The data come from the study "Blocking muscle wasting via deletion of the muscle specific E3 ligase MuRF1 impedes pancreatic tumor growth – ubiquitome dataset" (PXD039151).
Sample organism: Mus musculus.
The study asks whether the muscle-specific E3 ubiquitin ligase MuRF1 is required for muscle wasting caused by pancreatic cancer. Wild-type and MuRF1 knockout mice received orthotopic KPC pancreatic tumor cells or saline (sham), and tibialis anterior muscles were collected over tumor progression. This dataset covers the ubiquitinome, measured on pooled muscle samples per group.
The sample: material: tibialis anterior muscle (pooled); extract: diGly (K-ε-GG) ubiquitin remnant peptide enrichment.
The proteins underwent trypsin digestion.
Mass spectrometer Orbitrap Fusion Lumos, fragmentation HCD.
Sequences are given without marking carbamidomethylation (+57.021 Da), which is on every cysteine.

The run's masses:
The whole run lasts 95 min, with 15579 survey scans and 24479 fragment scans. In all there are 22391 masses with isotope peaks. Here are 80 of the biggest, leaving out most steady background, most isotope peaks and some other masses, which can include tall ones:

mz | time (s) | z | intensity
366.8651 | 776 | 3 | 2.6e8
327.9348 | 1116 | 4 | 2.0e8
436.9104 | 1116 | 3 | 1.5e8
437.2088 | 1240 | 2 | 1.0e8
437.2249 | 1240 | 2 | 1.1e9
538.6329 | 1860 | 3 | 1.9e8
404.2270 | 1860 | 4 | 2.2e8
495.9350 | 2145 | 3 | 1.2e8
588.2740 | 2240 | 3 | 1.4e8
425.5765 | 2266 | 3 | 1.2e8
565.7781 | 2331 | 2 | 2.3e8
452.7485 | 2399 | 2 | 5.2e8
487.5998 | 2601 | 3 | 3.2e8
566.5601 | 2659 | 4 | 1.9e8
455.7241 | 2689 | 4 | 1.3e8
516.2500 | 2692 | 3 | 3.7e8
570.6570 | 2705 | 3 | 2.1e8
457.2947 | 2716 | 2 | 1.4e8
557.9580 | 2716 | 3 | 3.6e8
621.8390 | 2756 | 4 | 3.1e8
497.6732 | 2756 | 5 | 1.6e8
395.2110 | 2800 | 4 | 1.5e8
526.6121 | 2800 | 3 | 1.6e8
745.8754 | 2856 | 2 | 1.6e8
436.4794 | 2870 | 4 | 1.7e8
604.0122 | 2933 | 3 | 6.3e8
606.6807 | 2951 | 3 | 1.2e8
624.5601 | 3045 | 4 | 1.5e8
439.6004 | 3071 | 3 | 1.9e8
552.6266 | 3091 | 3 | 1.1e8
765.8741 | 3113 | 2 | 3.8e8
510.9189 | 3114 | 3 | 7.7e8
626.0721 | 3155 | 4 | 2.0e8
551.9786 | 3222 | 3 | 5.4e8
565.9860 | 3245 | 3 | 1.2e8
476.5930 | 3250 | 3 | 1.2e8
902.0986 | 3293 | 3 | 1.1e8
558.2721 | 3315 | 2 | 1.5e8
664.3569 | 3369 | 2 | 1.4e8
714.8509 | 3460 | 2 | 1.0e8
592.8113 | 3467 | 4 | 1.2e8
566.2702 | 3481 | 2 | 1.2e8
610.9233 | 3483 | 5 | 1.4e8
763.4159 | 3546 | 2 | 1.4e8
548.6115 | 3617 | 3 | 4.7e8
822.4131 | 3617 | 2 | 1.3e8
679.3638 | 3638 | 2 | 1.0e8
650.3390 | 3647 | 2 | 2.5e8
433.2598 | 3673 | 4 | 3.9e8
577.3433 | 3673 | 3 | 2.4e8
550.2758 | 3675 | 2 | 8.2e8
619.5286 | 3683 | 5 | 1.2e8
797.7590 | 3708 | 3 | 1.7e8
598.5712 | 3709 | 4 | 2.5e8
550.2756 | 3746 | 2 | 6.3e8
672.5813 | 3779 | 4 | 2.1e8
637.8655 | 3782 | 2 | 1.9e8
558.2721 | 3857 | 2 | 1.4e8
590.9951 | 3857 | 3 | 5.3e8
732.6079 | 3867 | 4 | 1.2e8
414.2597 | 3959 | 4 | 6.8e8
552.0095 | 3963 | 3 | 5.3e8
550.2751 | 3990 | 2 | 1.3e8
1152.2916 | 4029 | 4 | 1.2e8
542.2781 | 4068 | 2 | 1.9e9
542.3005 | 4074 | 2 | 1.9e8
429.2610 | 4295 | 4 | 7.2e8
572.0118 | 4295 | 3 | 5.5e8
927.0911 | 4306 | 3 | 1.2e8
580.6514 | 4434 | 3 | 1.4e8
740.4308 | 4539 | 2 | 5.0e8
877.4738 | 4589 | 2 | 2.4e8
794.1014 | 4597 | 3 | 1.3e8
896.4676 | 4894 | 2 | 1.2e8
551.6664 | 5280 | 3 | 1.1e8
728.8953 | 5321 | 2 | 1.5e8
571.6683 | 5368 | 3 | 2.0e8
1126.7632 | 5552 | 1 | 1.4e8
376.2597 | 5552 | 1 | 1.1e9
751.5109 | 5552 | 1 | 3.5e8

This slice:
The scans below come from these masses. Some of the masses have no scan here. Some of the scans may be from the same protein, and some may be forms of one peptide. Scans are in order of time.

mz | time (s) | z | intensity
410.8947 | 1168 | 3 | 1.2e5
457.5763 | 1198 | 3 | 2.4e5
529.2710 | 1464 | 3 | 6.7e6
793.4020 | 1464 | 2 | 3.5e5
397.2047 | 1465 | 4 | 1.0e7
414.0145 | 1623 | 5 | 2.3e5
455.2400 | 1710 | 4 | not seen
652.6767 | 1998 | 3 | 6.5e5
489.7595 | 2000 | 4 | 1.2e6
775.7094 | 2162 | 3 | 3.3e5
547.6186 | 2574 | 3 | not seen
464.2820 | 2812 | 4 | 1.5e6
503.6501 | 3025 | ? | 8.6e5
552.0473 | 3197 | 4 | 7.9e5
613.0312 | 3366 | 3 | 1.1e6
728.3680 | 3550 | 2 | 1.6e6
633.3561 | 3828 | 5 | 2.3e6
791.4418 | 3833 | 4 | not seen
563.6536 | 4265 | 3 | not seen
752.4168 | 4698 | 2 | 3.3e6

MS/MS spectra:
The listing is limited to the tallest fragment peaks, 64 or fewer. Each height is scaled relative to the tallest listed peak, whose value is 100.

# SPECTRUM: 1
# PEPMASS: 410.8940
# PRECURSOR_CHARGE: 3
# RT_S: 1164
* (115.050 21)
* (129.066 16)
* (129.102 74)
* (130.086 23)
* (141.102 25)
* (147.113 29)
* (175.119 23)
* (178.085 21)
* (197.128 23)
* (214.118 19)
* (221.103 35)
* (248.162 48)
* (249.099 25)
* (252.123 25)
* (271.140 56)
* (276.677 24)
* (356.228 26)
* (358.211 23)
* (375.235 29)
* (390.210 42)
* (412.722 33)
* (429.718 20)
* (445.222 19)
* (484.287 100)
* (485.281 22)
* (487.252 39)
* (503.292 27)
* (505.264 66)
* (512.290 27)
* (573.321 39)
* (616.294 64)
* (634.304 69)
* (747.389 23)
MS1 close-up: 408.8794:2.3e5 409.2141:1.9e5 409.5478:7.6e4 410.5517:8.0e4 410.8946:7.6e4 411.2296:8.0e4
Interpreted peaks: 129.102 = y1-H2O; 130.086 = y1-NH3; 147.113 = y1; 248.162 = y2; 356.228 = b2; 358.211 = y3-H2O; 429.718 = y7-NH3^2; 484.287 = b3; 487.252 = y4-H2O; 505.264 = y4; 616.294 = y5-H2O; 634.304 = y5; 747.389 = y6
Likeliest peptide: LK(+114.04)QIEEQTK
Certainty: fairly confident, 95%
Other candidates: n/a
Source protein: Moesin (Msn, P26041)

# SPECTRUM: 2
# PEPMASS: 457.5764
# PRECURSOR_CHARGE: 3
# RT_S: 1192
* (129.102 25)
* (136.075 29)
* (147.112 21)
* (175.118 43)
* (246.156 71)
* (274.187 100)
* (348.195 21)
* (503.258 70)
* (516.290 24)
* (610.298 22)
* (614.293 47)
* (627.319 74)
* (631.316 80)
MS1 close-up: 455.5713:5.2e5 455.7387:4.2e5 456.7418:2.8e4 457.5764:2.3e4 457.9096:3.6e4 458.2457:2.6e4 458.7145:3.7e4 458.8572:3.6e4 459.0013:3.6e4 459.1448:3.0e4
Interpreted peaks: 175.118 = y1; 274.187 = y2; 503.258 = y4; 610.298 = b6-NH3; 614.293 = y5-NH3; 627.319 = b6; 631.316 = y5
Likeliest peptide: AK(+114.04)AGGQLQNDVR
Certainty: fairly confident, 90%
Other candidates: n/a
Source protein: Nebulin-related-anchoring protein (Nrap, Q80XB4)

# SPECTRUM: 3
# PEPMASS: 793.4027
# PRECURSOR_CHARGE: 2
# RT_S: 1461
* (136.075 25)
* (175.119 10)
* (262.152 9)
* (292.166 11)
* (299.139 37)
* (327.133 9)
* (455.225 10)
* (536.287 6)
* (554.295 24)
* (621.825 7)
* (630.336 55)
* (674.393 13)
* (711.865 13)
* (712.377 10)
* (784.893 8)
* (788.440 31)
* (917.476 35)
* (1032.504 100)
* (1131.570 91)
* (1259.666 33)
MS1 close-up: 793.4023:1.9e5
Interpreted peaks: 136.075 = Y immonium; 175.119 = y1; 262.152 = y2; 292.166 = int(YK); 299.139 = a2; 327.133 = b2; 455.225 = b3; 536.287 = b4-H2O; 554.295 = b4; 621.825 = y10-NH3^2; 630.336 = y10^2; 674.393 = y5; 711.865 = y11^2; 784.893 = prec-NH3^2; 788.440 = y6; 917.476 = y7; 1032.504 = y8; 1131.570 = y9; 1259.666 = y10
Likeliest peptide: YYKVDENGK(+114.04)ISR
Certainty: confident, 99%
Other candidates: n/a
Source protein: Ubiquitin-ribosomal protein eS31 fusion protein (Rps27a, P62983)

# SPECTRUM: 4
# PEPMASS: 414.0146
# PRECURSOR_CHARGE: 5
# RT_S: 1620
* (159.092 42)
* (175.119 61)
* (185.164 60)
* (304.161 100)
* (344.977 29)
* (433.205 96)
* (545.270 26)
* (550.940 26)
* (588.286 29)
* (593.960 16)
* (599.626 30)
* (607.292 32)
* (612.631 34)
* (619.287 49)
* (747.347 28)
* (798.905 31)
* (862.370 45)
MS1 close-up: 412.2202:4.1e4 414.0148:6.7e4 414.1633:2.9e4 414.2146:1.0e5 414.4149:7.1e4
Interpreted peaks: 159.092 = W immonium; 175.119 = y1; 185.164 = a2; 304.161 = y2; 433.205 = y3; 619.287 = y4; 747.347 = y5; 798.905 = y11^2; 862.370 = y6
Likeliest peptide: VLEQHKLNK(+114.04)DQWEER
Certainty: tentative, 55%
Other candidates: VLEQHK(+114.04)LNKDQWEER [tentative, 45%]
The peaks do not settle the modification site.
Source protein: Moesin (Msn, P26041)

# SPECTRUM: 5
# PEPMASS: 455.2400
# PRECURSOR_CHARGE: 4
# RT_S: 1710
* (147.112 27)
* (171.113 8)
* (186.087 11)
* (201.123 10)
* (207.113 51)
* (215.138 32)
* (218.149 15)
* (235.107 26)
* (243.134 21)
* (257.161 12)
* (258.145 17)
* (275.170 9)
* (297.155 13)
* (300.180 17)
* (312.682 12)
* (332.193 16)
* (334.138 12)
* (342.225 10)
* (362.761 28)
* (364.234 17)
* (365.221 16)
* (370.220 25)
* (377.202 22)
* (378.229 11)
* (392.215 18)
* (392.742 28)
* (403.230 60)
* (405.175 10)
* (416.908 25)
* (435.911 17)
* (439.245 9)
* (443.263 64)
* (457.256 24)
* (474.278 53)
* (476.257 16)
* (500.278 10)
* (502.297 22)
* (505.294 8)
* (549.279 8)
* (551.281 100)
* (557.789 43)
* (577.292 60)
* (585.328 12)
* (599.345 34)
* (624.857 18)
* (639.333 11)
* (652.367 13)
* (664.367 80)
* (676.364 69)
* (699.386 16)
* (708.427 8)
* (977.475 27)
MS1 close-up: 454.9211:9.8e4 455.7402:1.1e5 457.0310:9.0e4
Interpreted peaks: 147.112 = y1; 215.138 = a2; 243.134 = b2; 257.161 = y2-H2O; 258.145 = y2-NH3; 275.170 = y2; 300.180 = y6^2; 332.193 = y3; 334.138 = int(DAF); 392.215 = y10^3; 403.230 = y4; 502.297 = y5; 599.345 = y6
Likeliest peptide: IESEKGK(+114.04)DAFPVAGQK
Certainty: tentative, 55%
Other candidates: IESEK(+114.04)GKDAFPVAGQK [tentative, 40%]
The peaks do not settle the modification site.
Source protein: UV excision repair protein RAD23 homolog B (Rad23b, P54728)

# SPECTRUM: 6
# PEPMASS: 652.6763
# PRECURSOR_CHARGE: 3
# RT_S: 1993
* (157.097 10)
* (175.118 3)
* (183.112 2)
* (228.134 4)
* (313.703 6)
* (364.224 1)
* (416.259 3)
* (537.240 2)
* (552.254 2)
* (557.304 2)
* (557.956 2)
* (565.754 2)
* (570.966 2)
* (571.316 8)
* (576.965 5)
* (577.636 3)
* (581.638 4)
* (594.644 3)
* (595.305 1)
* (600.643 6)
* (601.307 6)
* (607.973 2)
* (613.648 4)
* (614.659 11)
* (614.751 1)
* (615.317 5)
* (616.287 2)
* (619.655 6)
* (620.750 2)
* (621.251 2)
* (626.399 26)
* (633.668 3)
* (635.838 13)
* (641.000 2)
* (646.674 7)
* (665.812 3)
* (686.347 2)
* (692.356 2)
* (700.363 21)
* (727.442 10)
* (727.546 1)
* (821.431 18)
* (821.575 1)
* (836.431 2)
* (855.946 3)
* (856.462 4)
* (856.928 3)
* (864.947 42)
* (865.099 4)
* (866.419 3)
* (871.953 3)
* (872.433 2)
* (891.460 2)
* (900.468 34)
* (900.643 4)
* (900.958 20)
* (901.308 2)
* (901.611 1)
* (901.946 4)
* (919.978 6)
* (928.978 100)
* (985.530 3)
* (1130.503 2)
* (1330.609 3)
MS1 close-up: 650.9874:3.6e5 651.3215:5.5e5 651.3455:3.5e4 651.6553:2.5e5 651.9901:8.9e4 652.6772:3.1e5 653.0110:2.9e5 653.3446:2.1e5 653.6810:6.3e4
Interpreted peaks: 157.097 = b2; 175.118 = y1; 228.134 = b3; 313.703 = y5^2; 364.224 = y6^2; 416.259 = y3; 557.304 = b5; 571.316 = y9^2; 576.965 = y13^3; 600.643 = y14^3; 619.655 = y15^3; 626.399 = y5; 635.838 = y10^2; 646.674 = prec-H2O^3; 665.812 = b11^2; 686.347 = b6; 700.363 = y11^2; 727.442 = y6; 821.431 = y12^2; 855.946 = y13-H2O^2; 864.947 = y13^2; 891.460 = b15^2; 900.468 = y14^2; 919.978 = y15-H2O^2; 928.978 = y15^2; 985.530 = y8; 1330.609 = b11
Likeliest peptide: VGASK(+114.04)EEREETPIQLR
Certainty: confident, 99%
Other candidates: n/a
Source protein: Telethonin (Tcap, O70548)

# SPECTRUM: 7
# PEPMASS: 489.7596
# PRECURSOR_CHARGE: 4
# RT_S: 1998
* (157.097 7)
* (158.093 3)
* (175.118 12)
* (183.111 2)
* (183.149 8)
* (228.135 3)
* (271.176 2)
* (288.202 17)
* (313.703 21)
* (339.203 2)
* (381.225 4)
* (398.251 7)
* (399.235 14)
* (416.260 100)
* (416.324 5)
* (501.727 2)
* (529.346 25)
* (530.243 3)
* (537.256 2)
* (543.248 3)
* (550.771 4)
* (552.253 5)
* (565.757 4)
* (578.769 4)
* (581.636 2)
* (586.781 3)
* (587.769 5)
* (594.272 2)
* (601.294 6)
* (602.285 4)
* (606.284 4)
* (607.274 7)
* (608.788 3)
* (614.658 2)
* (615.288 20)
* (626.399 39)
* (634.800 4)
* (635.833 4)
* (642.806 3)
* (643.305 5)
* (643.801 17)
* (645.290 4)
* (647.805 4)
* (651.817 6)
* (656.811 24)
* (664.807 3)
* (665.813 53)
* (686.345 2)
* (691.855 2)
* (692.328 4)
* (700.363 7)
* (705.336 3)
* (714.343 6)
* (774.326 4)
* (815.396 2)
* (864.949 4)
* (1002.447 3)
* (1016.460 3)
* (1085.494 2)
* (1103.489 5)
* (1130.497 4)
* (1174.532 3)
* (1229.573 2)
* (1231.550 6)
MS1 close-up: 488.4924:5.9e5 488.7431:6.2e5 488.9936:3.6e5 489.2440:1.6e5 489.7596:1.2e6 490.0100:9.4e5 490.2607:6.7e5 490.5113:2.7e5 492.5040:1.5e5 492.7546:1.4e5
Same neutral mass as scan 6, at another charge and at about the same time. Shared peaks include that scan's b11^2, y1, y3, y5, y5^2, y10^2, y11^2 and y13^2.
Interpreted peaks: 157.097 = b2; 158.093 = y1-NH3; 175.118 = y1; 228.135 = b3; 271.176 = y2-NH3; 288.202 = y2; 313.703 = y5^2; 339.203 = int(PIQ); 398.251 = y3-H2O; 399.235 = y3-NH3; 416.260 = y3; 529.346 = y4; 550.771 = b9^2; 606.284 = b10-H2O^2; 615.288 = b10^2; 626.399 = y5; 635.833 = y10^2; 656.811 = b11-H2O^2; 665.813 = b11^2; 686.345 = b6; 691.855 = y11-NH3^2; 700.363 = y11^2; 705.336 = b12-H2O^2; 714.343 = b12^2; 815.396 = b7; 864.949 = y13^2; 1229.573 = b10
Likeliest peptide: VGASK(+114.04)EEREETPIQLR
Certainty: confident, 99%
Other candidates: n/a
Source protein: Telethonin (Tcap, O70548)

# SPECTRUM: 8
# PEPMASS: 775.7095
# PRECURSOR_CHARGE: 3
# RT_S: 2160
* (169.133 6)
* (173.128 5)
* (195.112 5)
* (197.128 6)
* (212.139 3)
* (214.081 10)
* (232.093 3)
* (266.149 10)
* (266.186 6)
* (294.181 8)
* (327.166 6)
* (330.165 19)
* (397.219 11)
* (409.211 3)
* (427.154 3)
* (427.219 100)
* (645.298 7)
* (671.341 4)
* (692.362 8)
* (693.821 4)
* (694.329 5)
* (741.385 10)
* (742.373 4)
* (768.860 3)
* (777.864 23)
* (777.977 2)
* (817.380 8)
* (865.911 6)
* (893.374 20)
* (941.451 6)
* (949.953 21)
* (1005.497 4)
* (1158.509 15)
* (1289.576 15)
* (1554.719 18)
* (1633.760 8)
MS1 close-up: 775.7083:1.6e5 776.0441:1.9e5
Interpreted peaks: 169.133 = int(PV-CO); 195.112 = int(PP); 197.128 = int(PV); 214.081 = b3-H2O; 232.093 = b3; 266.149 = int(PPA); 294.181 = int(PPV); 327.166 = b4-H2O; 330.165 = y3; 397.219 = int(PGK(+114.04)); 409.211 = y4-H2O; 427.219 = y4; 692.362 = y7; 741.385 = b7; 817.380 = b16^2; 865.911 = b17^2; 941.451 = b19-NH3^2; 949.953 = b19^2; 1633.760 = b16
Likeliest peptide: GSSLPGK(+114.04)PSSPHSGQDPPAPPVD
Certainty: fairly confident, 90%
Other candidates: n/a
Source protein: Small integral membrane protein 14 (Smim14, Q91VT8)

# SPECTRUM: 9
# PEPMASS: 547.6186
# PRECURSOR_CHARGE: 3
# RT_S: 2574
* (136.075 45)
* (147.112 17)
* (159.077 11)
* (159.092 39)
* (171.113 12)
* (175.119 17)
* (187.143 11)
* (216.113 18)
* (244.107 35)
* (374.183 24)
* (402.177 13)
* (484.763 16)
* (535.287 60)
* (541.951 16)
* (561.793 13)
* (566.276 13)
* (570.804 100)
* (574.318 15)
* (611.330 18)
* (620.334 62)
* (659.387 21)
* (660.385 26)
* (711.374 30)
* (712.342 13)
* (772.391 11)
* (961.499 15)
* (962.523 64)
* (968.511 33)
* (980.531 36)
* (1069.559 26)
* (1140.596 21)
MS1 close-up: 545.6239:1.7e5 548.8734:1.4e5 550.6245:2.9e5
Interpreted peaks: 147.112 = y1; 159.077 = b2; 159.092 = W immonium; 171.113 = int(VA); 216.113 = int(GW-CO); 244.107 = int(GW); 374.183 = a4; 402.177 = b4; 484.763 = y9^2; 535.287 = y10^2; 541.951 = prec-NH3^3; 561.793 = y11-H2O^2; 570.804 = y11^2; 574.318 = y5; 611.330 = y12-H2O^2; 620.334 = y12^2; 711.374 = y6; 712.342 = b14^2; 968.511 = y9; 1069.559 = y10; 1140.596 = y11
Likeliest peptide: GTGWVATGSLHVEQAK
Certainty: confident, 99%
Other candidates: n/a
Source protein: Nebulin-related-anchoring protein (Nrap, Q80XB4)

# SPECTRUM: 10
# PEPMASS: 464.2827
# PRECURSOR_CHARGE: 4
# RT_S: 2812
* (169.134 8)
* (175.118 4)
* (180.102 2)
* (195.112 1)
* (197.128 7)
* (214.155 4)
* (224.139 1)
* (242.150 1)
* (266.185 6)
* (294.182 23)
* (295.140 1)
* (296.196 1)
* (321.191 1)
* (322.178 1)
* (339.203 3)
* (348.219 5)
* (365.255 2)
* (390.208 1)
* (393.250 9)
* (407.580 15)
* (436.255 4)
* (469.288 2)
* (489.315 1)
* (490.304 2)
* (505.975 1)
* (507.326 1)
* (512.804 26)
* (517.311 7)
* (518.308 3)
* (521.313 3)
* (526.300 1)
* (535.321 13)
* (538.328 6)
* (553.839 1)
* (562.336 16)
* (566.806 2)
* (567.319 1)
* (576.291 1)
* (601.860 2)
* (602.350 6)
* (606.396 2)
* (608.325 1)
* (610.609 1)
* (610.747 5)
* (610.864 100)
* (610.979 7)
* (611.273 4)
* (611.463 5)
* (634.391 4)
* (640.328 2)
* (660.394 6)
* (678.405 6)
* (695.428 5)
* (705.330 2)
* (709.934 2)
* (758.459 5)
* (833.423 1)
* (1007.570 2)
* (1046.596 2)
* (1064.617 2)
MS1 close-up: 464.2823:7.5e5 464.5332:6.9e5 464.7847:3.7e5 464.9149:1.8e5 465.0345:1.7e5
Interpreted peaks: 169.134 = int(PV-CO); 175.118 = y1; 195.112 = int(PP); 197.128 = int(PV); 214.155 = a2; 224.139 = b2-H2O; 242.150 = b2; 294.182 = int(PPV); 296.196 = int(PVV); 321.191 = b3-H2O; 322.178 = b3-NH3; 339.203 = b3; 348.219 = y6^2; 393.250 = int(PPVV); 407.580 = y10^3; 436.255 = b4; 469.288 = y7^2; 490.304 = int(PPVVP); 505.975 = y13^3; 507.326 = a5; 512.804 = y8^2; 517.311 = b5-H2O; 526.300 = int(PVSK(+114.04)); 535.321 = b5; 538.328 = y14^3; 562.336 = y9^2; 601.860 = y10-H2O^2; 602.350 = y10-NH3^2; 606.396 = a6; 610.864 = y10^2; 634.391 = b6; 660.394 = y11^2; 678.405 = y6-NH3; 695.428 = y6; 709.934 = y12^2; 758.459 = y13^2; 1007.570 = y8-NH3
Likeliest peptide: QLPPVVPVSK(+114.04)PGPLRR
Certainty: confident, 99%
Other candidates: n/a
Source protein: Telethonin (Tcap, O70548)

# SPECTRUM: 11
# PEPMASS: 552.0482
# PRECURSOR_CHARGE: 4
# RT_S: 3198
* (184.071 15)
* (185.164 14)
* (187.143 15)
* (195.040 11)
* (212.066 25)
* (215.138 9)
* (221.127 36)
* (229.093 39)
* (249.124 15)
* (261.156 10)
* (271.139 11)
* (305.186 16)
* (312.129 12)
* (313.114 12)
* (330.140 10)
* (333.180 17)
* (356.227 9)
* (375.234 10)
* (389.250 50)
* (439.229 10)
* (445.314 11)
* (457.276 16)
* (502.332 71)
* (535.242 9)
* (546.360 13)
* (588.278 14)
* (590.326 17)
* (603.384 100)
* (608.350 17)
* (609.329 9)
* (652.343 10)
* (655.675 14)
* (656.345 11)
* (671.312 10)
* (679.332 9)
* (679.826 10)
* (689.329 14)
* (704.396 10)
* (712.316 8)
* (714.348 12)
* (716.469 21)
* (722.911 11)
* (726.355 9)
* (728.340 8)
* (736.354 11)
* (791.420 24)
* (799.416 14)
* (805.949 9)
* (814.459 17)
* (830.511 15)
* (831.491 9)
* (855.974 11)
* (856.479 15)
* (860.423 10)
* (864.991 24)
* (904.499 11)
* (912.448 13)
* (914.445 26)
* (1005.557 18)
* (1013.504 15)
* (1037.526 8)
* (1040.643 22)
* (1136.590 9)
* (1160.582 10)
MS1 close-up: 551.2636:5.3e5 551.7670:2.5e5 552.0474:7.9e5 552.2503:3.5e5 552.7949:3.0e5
Interpreted peaks: 187.143 = int(LT-CO); 212.066 = b2-NH3; 215.138 = int(LT); 221.127 = int(TF-CO); 229.093 = b2; 249.124 = int(TF); 312.129 = b3-H2O; 313.114 = b3-NH3; 330.140 = b3; 356.227 = int(LK(+114.04)); 389.250 = y2; 457.276 = int(TLK(+114.04)); 502.332 = y3; 603.384 = y4; 679.332 = b12-H2O^2; 679.826 = b12-NH3^2; 716.469 = y5; 736.354 = b13-H2O^2; 805.949 = y13-NH3^2; 814.459 = y13^2; 830.511 = y6; 855.974 = y14-H2O^2; 856.479 = y14-NH3^2; 864.991 = y14^2; 1040.643 = y8
Likeliest peptide: NNTFTSVYHTPLNLTLK(+114.04)K
Certainty: fairly confident, 95%
Other candidates: n/a
Source protein: Nebulin-related-anchoring protein (Nrap, Q80XB4)

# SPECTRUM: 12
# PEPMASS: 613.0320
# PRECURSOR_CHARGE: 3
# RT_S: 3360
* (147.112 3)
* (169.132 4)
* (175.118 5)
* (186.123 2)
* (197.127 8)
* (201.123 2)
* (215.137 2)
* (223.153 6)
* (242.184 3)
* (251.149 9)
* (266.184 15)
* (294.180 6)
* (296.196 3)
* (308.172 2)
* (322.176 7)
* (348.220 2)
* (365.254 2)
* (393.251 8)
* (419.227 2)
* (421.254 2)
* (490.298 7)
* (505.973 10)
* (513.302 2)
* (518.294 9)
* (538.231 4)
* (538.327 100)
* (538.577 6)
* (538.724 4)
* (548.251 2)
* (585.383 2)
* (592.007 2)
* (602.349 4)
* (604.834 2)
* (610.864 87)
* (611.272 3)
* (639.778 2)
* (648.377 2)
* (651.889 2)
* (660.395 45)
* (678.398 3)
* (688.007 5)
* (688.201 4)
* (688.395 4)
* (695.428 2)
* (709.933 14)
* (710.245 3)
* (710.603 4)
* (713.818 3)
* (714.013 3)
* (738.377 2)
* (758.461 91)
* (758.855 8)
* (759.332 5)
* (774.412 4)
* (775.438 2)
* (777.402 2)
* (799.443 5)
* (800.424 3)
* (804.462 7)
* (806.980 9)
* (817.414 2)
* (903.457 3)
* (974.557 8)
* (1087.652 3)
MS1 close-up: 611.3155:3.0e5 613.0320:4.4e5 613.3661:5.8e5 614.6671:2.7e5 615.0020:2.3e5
Compared with scan 10, this peptide measures about 17.03 Da lighter. Recurring here: scan 10's y6, y6^2, y10^2, y11^2, y12^2, y13^2, y13^3 and y14^3. Shifted by that mass: that scan's b3 to 322.176, b4 to 419.227, b5 to 518.294.
Interpreted peaks: 175.118 = y1; 197.127 = a2; 294.180 = a3; 296.196 = int(PVV); 322.176 = b3; 348.220 = y6^2; 393.251 = int(PPVV); 419.227 = b4; 490.298 = a5; 505.973 = y13^3; 518.294 = b5; 538.327 = y14^3; 602.349 = y10-NH3^2; 610.864 = y10^2; 651.889 = y11-NH3^2; 660.395 = y11^2; 678.398 = y6-NH3; 688.395 = b13-H2O^2; 695.428 = y6; 709.933 = y12^2; 758.461 = y13^2; 806.980 = y14^2
Likeliest peptide: (-17.03)-QLPPVVPVSK(+114.04)PGPLRR
Certainty: fairly confident, 90%
Other candidates: n/a
Source protein: Telethonin (Tcap, O70548)

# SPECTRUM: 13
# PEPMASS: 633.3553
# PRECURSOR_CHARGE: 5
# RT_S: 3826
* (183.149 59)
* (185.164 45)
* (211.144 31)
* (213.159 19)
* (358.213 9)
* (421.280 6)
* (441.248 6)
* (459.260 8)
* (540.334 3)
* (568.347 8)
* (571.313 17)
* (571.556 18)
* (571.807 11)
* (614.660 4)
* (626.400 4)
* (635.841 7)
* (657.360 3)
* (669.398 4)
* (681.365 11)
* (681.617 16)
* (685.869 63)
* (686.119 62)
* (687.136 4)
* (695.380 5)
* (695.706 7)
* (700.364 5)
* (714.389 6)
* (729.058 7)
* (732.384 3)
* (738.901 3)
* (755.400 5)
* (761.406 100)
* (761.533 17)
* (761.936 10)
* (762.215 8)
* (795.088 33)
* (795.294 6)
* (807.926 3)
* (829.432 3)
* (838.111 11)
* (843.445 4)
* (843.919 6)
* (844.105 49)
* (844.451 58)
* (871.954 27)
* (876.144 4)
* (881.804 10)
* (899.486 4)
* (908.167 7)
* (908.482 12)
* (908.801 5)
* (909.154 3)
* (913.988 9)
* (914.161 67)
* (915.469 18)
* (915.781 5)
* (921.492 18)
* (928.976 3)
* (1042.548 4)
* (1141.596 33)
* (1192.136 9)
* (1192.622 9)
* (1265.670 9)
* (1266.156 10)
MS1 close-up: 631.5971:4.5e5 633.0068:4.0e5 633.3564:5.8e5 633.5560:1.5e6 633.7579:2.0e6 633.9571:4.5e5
Against scan 7, the neutral mass is about 1206.73 Da heavier. Recurring here: that scan's y5, y10^2 and y11^2.
Interpreted peaks: 183.149 = int(LP-CO); 185.164 = a2; 211.144 = int(LP); 213.159 = b2; 358.213 = int(PIF); 421.280 = int(LPLP); 441.248 = int(PTK(+114.04)); 459.260 = int(PIFT); 568.347 = int(PLPIF); 571.313 = y9^2; 614.660 = y16^3; 626.400 = y5; 635.841 = y10^2; 657.360 = int(PIFTPT); 669.398 = int(PLPIFT); 695.380 = y17^3; 700.364 = y11^2; 729.058 = y18^3; 755.400 = y12-H2O^2; 761.406 = y19^3; 795.088 = y20^3; 807.926 = y13^2; 843.445 = y14^2; 844.105 = y21^3; 871.954 = y15^2; 881.804 = y22^3; 914.161 = y23^3; 921.492 = y16^2; 1042.548 = y17^2; 1141.596 = y19^2; 1192.136 = y20^2; 1265.670 = y21^2
Likeliest peptide: VLPLPIFTPTK(+114.04)VGASKEEREETPIQLR
Certainty: confident, 99%
Other candidates: n/a
Source protein: Telethonin (Tcap, O70548)

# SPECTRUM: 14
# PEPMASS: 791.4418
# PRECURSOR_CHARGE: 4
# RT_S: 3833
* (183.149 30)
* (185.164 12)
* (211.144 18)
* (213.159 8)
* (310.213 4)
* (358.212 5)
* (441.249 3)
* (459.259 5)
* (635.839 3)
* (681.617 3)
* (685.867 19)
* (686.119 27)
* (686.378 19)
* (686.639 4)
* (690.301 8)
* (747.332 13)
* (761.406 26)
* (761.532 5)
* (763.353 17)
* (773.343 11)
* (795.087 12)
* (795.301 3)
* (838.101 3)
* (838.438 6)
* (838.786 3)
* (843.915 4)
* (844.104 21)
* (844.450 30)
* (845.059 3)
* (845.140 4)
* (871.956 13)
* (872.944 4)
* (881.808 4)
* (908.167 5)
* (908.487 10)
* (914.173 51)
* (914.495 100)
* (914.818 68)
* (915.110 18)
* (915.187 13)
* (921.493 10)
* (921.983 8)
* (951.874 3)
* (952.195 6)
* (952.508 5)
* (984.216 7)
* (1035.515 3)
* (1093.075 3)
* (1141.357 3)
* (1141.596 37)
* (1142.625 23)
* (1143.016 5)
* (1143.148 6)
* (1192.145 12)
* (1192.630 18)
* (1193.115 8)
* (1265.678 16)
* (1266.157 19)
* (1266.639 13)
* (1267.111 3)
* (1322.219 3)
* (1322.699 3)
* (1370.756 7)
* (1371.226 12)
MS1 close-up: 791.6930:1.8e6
Same neutral mass as scan 13, in a different charge state and at about the same time. Shared peaks include that scan's y19^2, y19^3, y20^2, y20^3, y21^2, y21^3, y22^3 and y23^3.
Interpreted peaks: 185.164 = a2; 213.159 = b2; 310.213 = b3; 358.212 = int(PIF); 441.249 = int(PTK(+114.04)); 459.259 = int(PIFT); 635.839 = y10^2; 761.406 = y19^3; 795.087 = y20^3; 844.104 = y21^3; 871.956 = y15^2; 881.808 = y22^3; 914.173 = y23^3; 921.493 = y16^2; 984.216 = y25^3; 1093.075 = y18^2; 1141.596 = y19^2; 1192.145 = y20^2; 1265.678 = y21^2; 1322.219 = y22^2; 1370.756 = y23^2
Likeliest peptide: VLPLPIFTPTK(+114.04)VGASKEEREETPIQLR
Certainty: fairly confident, 90%
Other candidates: n/a
Source protein: Telethonin (Tcap, O70548)

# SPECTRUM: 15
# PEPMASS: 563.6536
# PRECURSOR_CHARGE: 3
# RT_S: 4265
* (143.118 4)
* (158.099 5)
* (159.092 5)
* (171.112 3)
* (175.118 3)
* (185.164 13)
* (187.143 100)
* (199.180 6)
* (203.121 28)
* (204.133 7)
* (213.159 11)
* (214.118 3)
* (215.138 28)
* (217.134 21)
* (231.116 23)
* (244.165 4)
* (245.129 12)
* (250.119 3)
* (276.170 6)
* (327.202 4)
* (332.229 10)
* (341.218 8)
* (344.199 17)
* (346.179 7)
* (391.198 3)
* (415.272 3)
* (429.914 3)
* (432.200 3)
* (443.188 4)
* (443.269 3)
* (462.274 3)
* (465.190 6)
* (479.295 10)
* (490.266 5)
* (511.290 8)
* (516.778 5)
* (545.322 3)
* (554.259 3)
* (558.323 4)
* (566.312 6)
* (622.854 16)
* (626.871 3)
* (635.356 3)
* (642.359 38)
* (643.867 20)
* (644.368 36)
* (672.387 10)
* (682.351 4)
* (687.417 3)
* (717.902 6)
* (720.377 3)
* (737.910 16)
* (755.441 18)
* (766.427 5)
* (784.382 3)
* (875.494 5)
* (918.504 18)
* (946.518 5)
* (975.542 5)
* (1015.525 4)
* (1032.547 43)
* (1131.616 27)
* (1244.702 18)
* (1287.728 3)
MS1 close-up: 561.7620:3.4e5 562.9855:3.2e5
Interpreted peaks: 185.164 = int(VL-CO); 187.143 = a2; 203.121 = int(MV-CO); 204.133 = y2; 213.159 = int(VL); 214.118 = int(VN); 215.138 = b2; 231.116 = int(MV); 245.129 = int(LM); 276.170 = int(FK); 327.202 = int(LVN); 332.229 = y3; 344.199 = int(LMV); 346.179 = b3; 391.198 = int(NYI); 443.269 = int(MVLV); 462.274 = y4-NH3; 479.295 = y4; 490.266 = int(LVNY); 516.778 = y8^2; 554.259 = int(NYIY); 558.323 = b5; 566.312 = y9^2; 622.854 = y10^2; 642.359 = y5; 672.387 = y11^2; 737.910 = y12^2; 755.441 = y6; 918.504 = y7; 1015.525 = y8-NH3; 1032.547 = y8; 1131.616 = y9; 1244.702 = y10
Likeliest peptide: TLMVLVNYIYFKGK
Certainty: confident, 99%
Other candidates: n/a
Source protein: Serine protease inhibitor A3K (Serpina3k, P07759) (or a close relative)

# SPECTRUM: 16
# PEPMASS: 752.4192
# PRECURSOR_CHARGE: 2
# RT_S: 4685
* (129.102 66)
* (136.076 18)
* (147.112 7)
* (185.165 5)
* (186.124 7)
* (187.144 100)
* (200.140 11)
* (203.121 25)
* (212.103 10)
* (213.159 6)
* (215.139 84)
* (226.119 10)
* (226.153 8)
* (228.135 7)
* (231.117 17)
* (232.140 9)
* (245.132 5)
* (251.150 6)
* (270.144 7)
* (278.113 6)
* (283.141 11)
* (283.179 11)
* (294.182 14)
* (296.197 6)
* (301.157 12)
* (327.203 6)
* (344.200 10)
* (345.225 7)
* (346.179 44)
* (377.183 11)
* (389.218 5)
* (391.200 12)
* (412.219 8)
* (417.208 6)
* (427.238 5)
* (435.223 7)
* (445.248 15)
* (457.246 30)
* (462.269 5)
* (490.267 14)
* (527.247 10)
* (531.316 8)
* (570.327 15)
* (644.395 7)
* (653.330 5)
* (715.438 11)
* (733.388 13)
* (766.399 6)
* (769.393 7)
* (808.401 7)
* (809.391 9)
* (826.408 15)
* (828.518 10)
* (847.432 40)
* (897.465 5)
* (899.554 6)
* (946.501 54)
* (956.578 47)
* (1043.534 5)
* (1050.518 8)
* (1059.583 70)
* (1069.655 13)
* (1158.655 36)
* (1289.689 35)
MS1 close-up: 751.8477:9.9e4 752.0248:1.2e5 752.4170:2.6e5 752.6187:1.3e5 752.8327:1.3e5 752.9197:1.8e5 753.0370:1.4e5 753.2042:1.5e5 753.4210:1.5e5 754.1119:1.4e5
Relative to scan 15, this peptide measures about 185.12 Da lighter. Recurring here: that scan's b2 and b3. Shifted by that mass: scan 15's y3 to 147.112 (y1 here), y4 to 294.182 (y2 here), y5 to 457.246 (y3 here), y6 to 570.327 (y4 here), y7 to 733.388 (y5 here).
Interpreted peaks: 129.102 = y1-H2O; 136.076 = Y immonium; 147.112 = y1; 185.165 = int(VL-CO); 187.144 = a2; 203.121 = int(MV-CO); 213.159 = int(VL); 215.139 = b2; 231.117 = int(MV); 245.132 = int(LM); 278.113 = int(NY); 294.182 = y2; 327.203 = int(LVN); 344.200 = int(LMV); 346.179 = b3; 377.183 = int(VNY); 391.200 = int(NYI); 427.238 = b4-H2O; 445.248 = b4; 457.246 = y3; 490.267 = int(LVNY); 570.327 = y4; 733.388 = y5; 847.432 = y6; 946.501 = y7; 1059.583 = y8; 1158.655 = y9; 1289.689 = y10
Likeliest peptide: TLMVLVNYIYFK
Certainty: confident, 99%
Other candidates: n/a
Source protein: Serine protease inhibitor A3K (Serpina3k, P07759) (or a close relative)

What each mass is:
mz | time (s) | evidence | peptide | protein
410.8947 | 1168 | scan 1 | LK(+114.04)QIEEQTK | Msn
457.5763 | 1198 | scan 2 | AK(+114.04)AGGQLQNDVR | Nrap
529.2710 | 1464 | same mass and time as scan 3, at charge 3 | YYKVDENGK(+114.04)ISR | Rps27a
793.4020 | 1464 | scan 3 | YYKVDENGK(+114.04)ISR | Rps27a
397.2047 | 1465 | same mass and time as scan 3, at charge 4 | YYKVDENGK(+114.04)ISR | Rps27a
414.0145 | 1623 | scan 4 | VLEQHKLNK(+114.04)DQWEER (site uncertain) | Msn
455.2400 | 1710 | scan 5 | IESEKGK(+114.04)DAFPVAGQK (site uncertain) | Rad23b
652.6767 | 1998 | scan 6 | VGASK(+114.04)EEREETPIQLR | Tcap
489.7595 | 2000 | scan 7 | VGASK(+114.04)EEREETPIQLR | Tcap
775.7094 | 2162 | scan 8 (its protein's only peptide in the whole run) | GSSLPGK(+114.04)PSSPHSGQDPPAPPVD | Smim14 (rests on one peptide)
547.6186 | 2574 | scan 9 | GTGWVATGSLHVEQAK | Nrap
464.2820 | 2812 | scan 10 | QLPPVVPVSK(+114.04)PGPLRR | Tcap
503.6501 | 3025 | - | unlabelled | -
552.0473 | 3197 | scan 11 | NNTFTSVYHTPLNLTLK(+114.04)K | Nrap
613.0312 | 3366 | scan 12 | (-17.03)-QLPPVVPVSK(+114.04)PGPLRR | Tcap
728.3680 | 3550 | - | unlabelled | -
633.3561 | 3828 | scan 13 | VLPLPIFTPTK(+114.04)VGASKEEREETPIQLR | Tcap
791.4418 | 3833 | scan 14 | VLPLPIFTPTK(+114.04)VGASKEEREETPIQLR | Tcap
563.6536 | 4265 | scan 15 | TLMVLVNYIYFKGK | Serpina3k (or a close relative)
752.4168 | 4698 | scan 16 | TLMVLVNYIYFK | Serpina3k (or a close relative)

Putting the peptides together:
- Scans 1 and 4: 2 peptides of Moesin (Msn, P26041). These scans cover residues 157-171 and 351-359 of its 577 residues.
- Scans 2, 9 and 11: 3 peptides of Nebulin-related-anchoring protein (Nrap, Q80XB4). These scans cover residues 61-78, 214-225 and 932-947 of its 1728 residues.
- Scans 6, 7, 10, 12, 13 and 14: 3 peptides of Telethonin (Tcap, O70548). These scans cover residues 88-114 and 139-154 of its 167 residues.
- Scans 15 and 16: 2 peptides of Serine protease inhibitor A3K (Serpina3k, P07759). These scans cover residues 202-215 of its 418 residues. Each could also come from a close relative.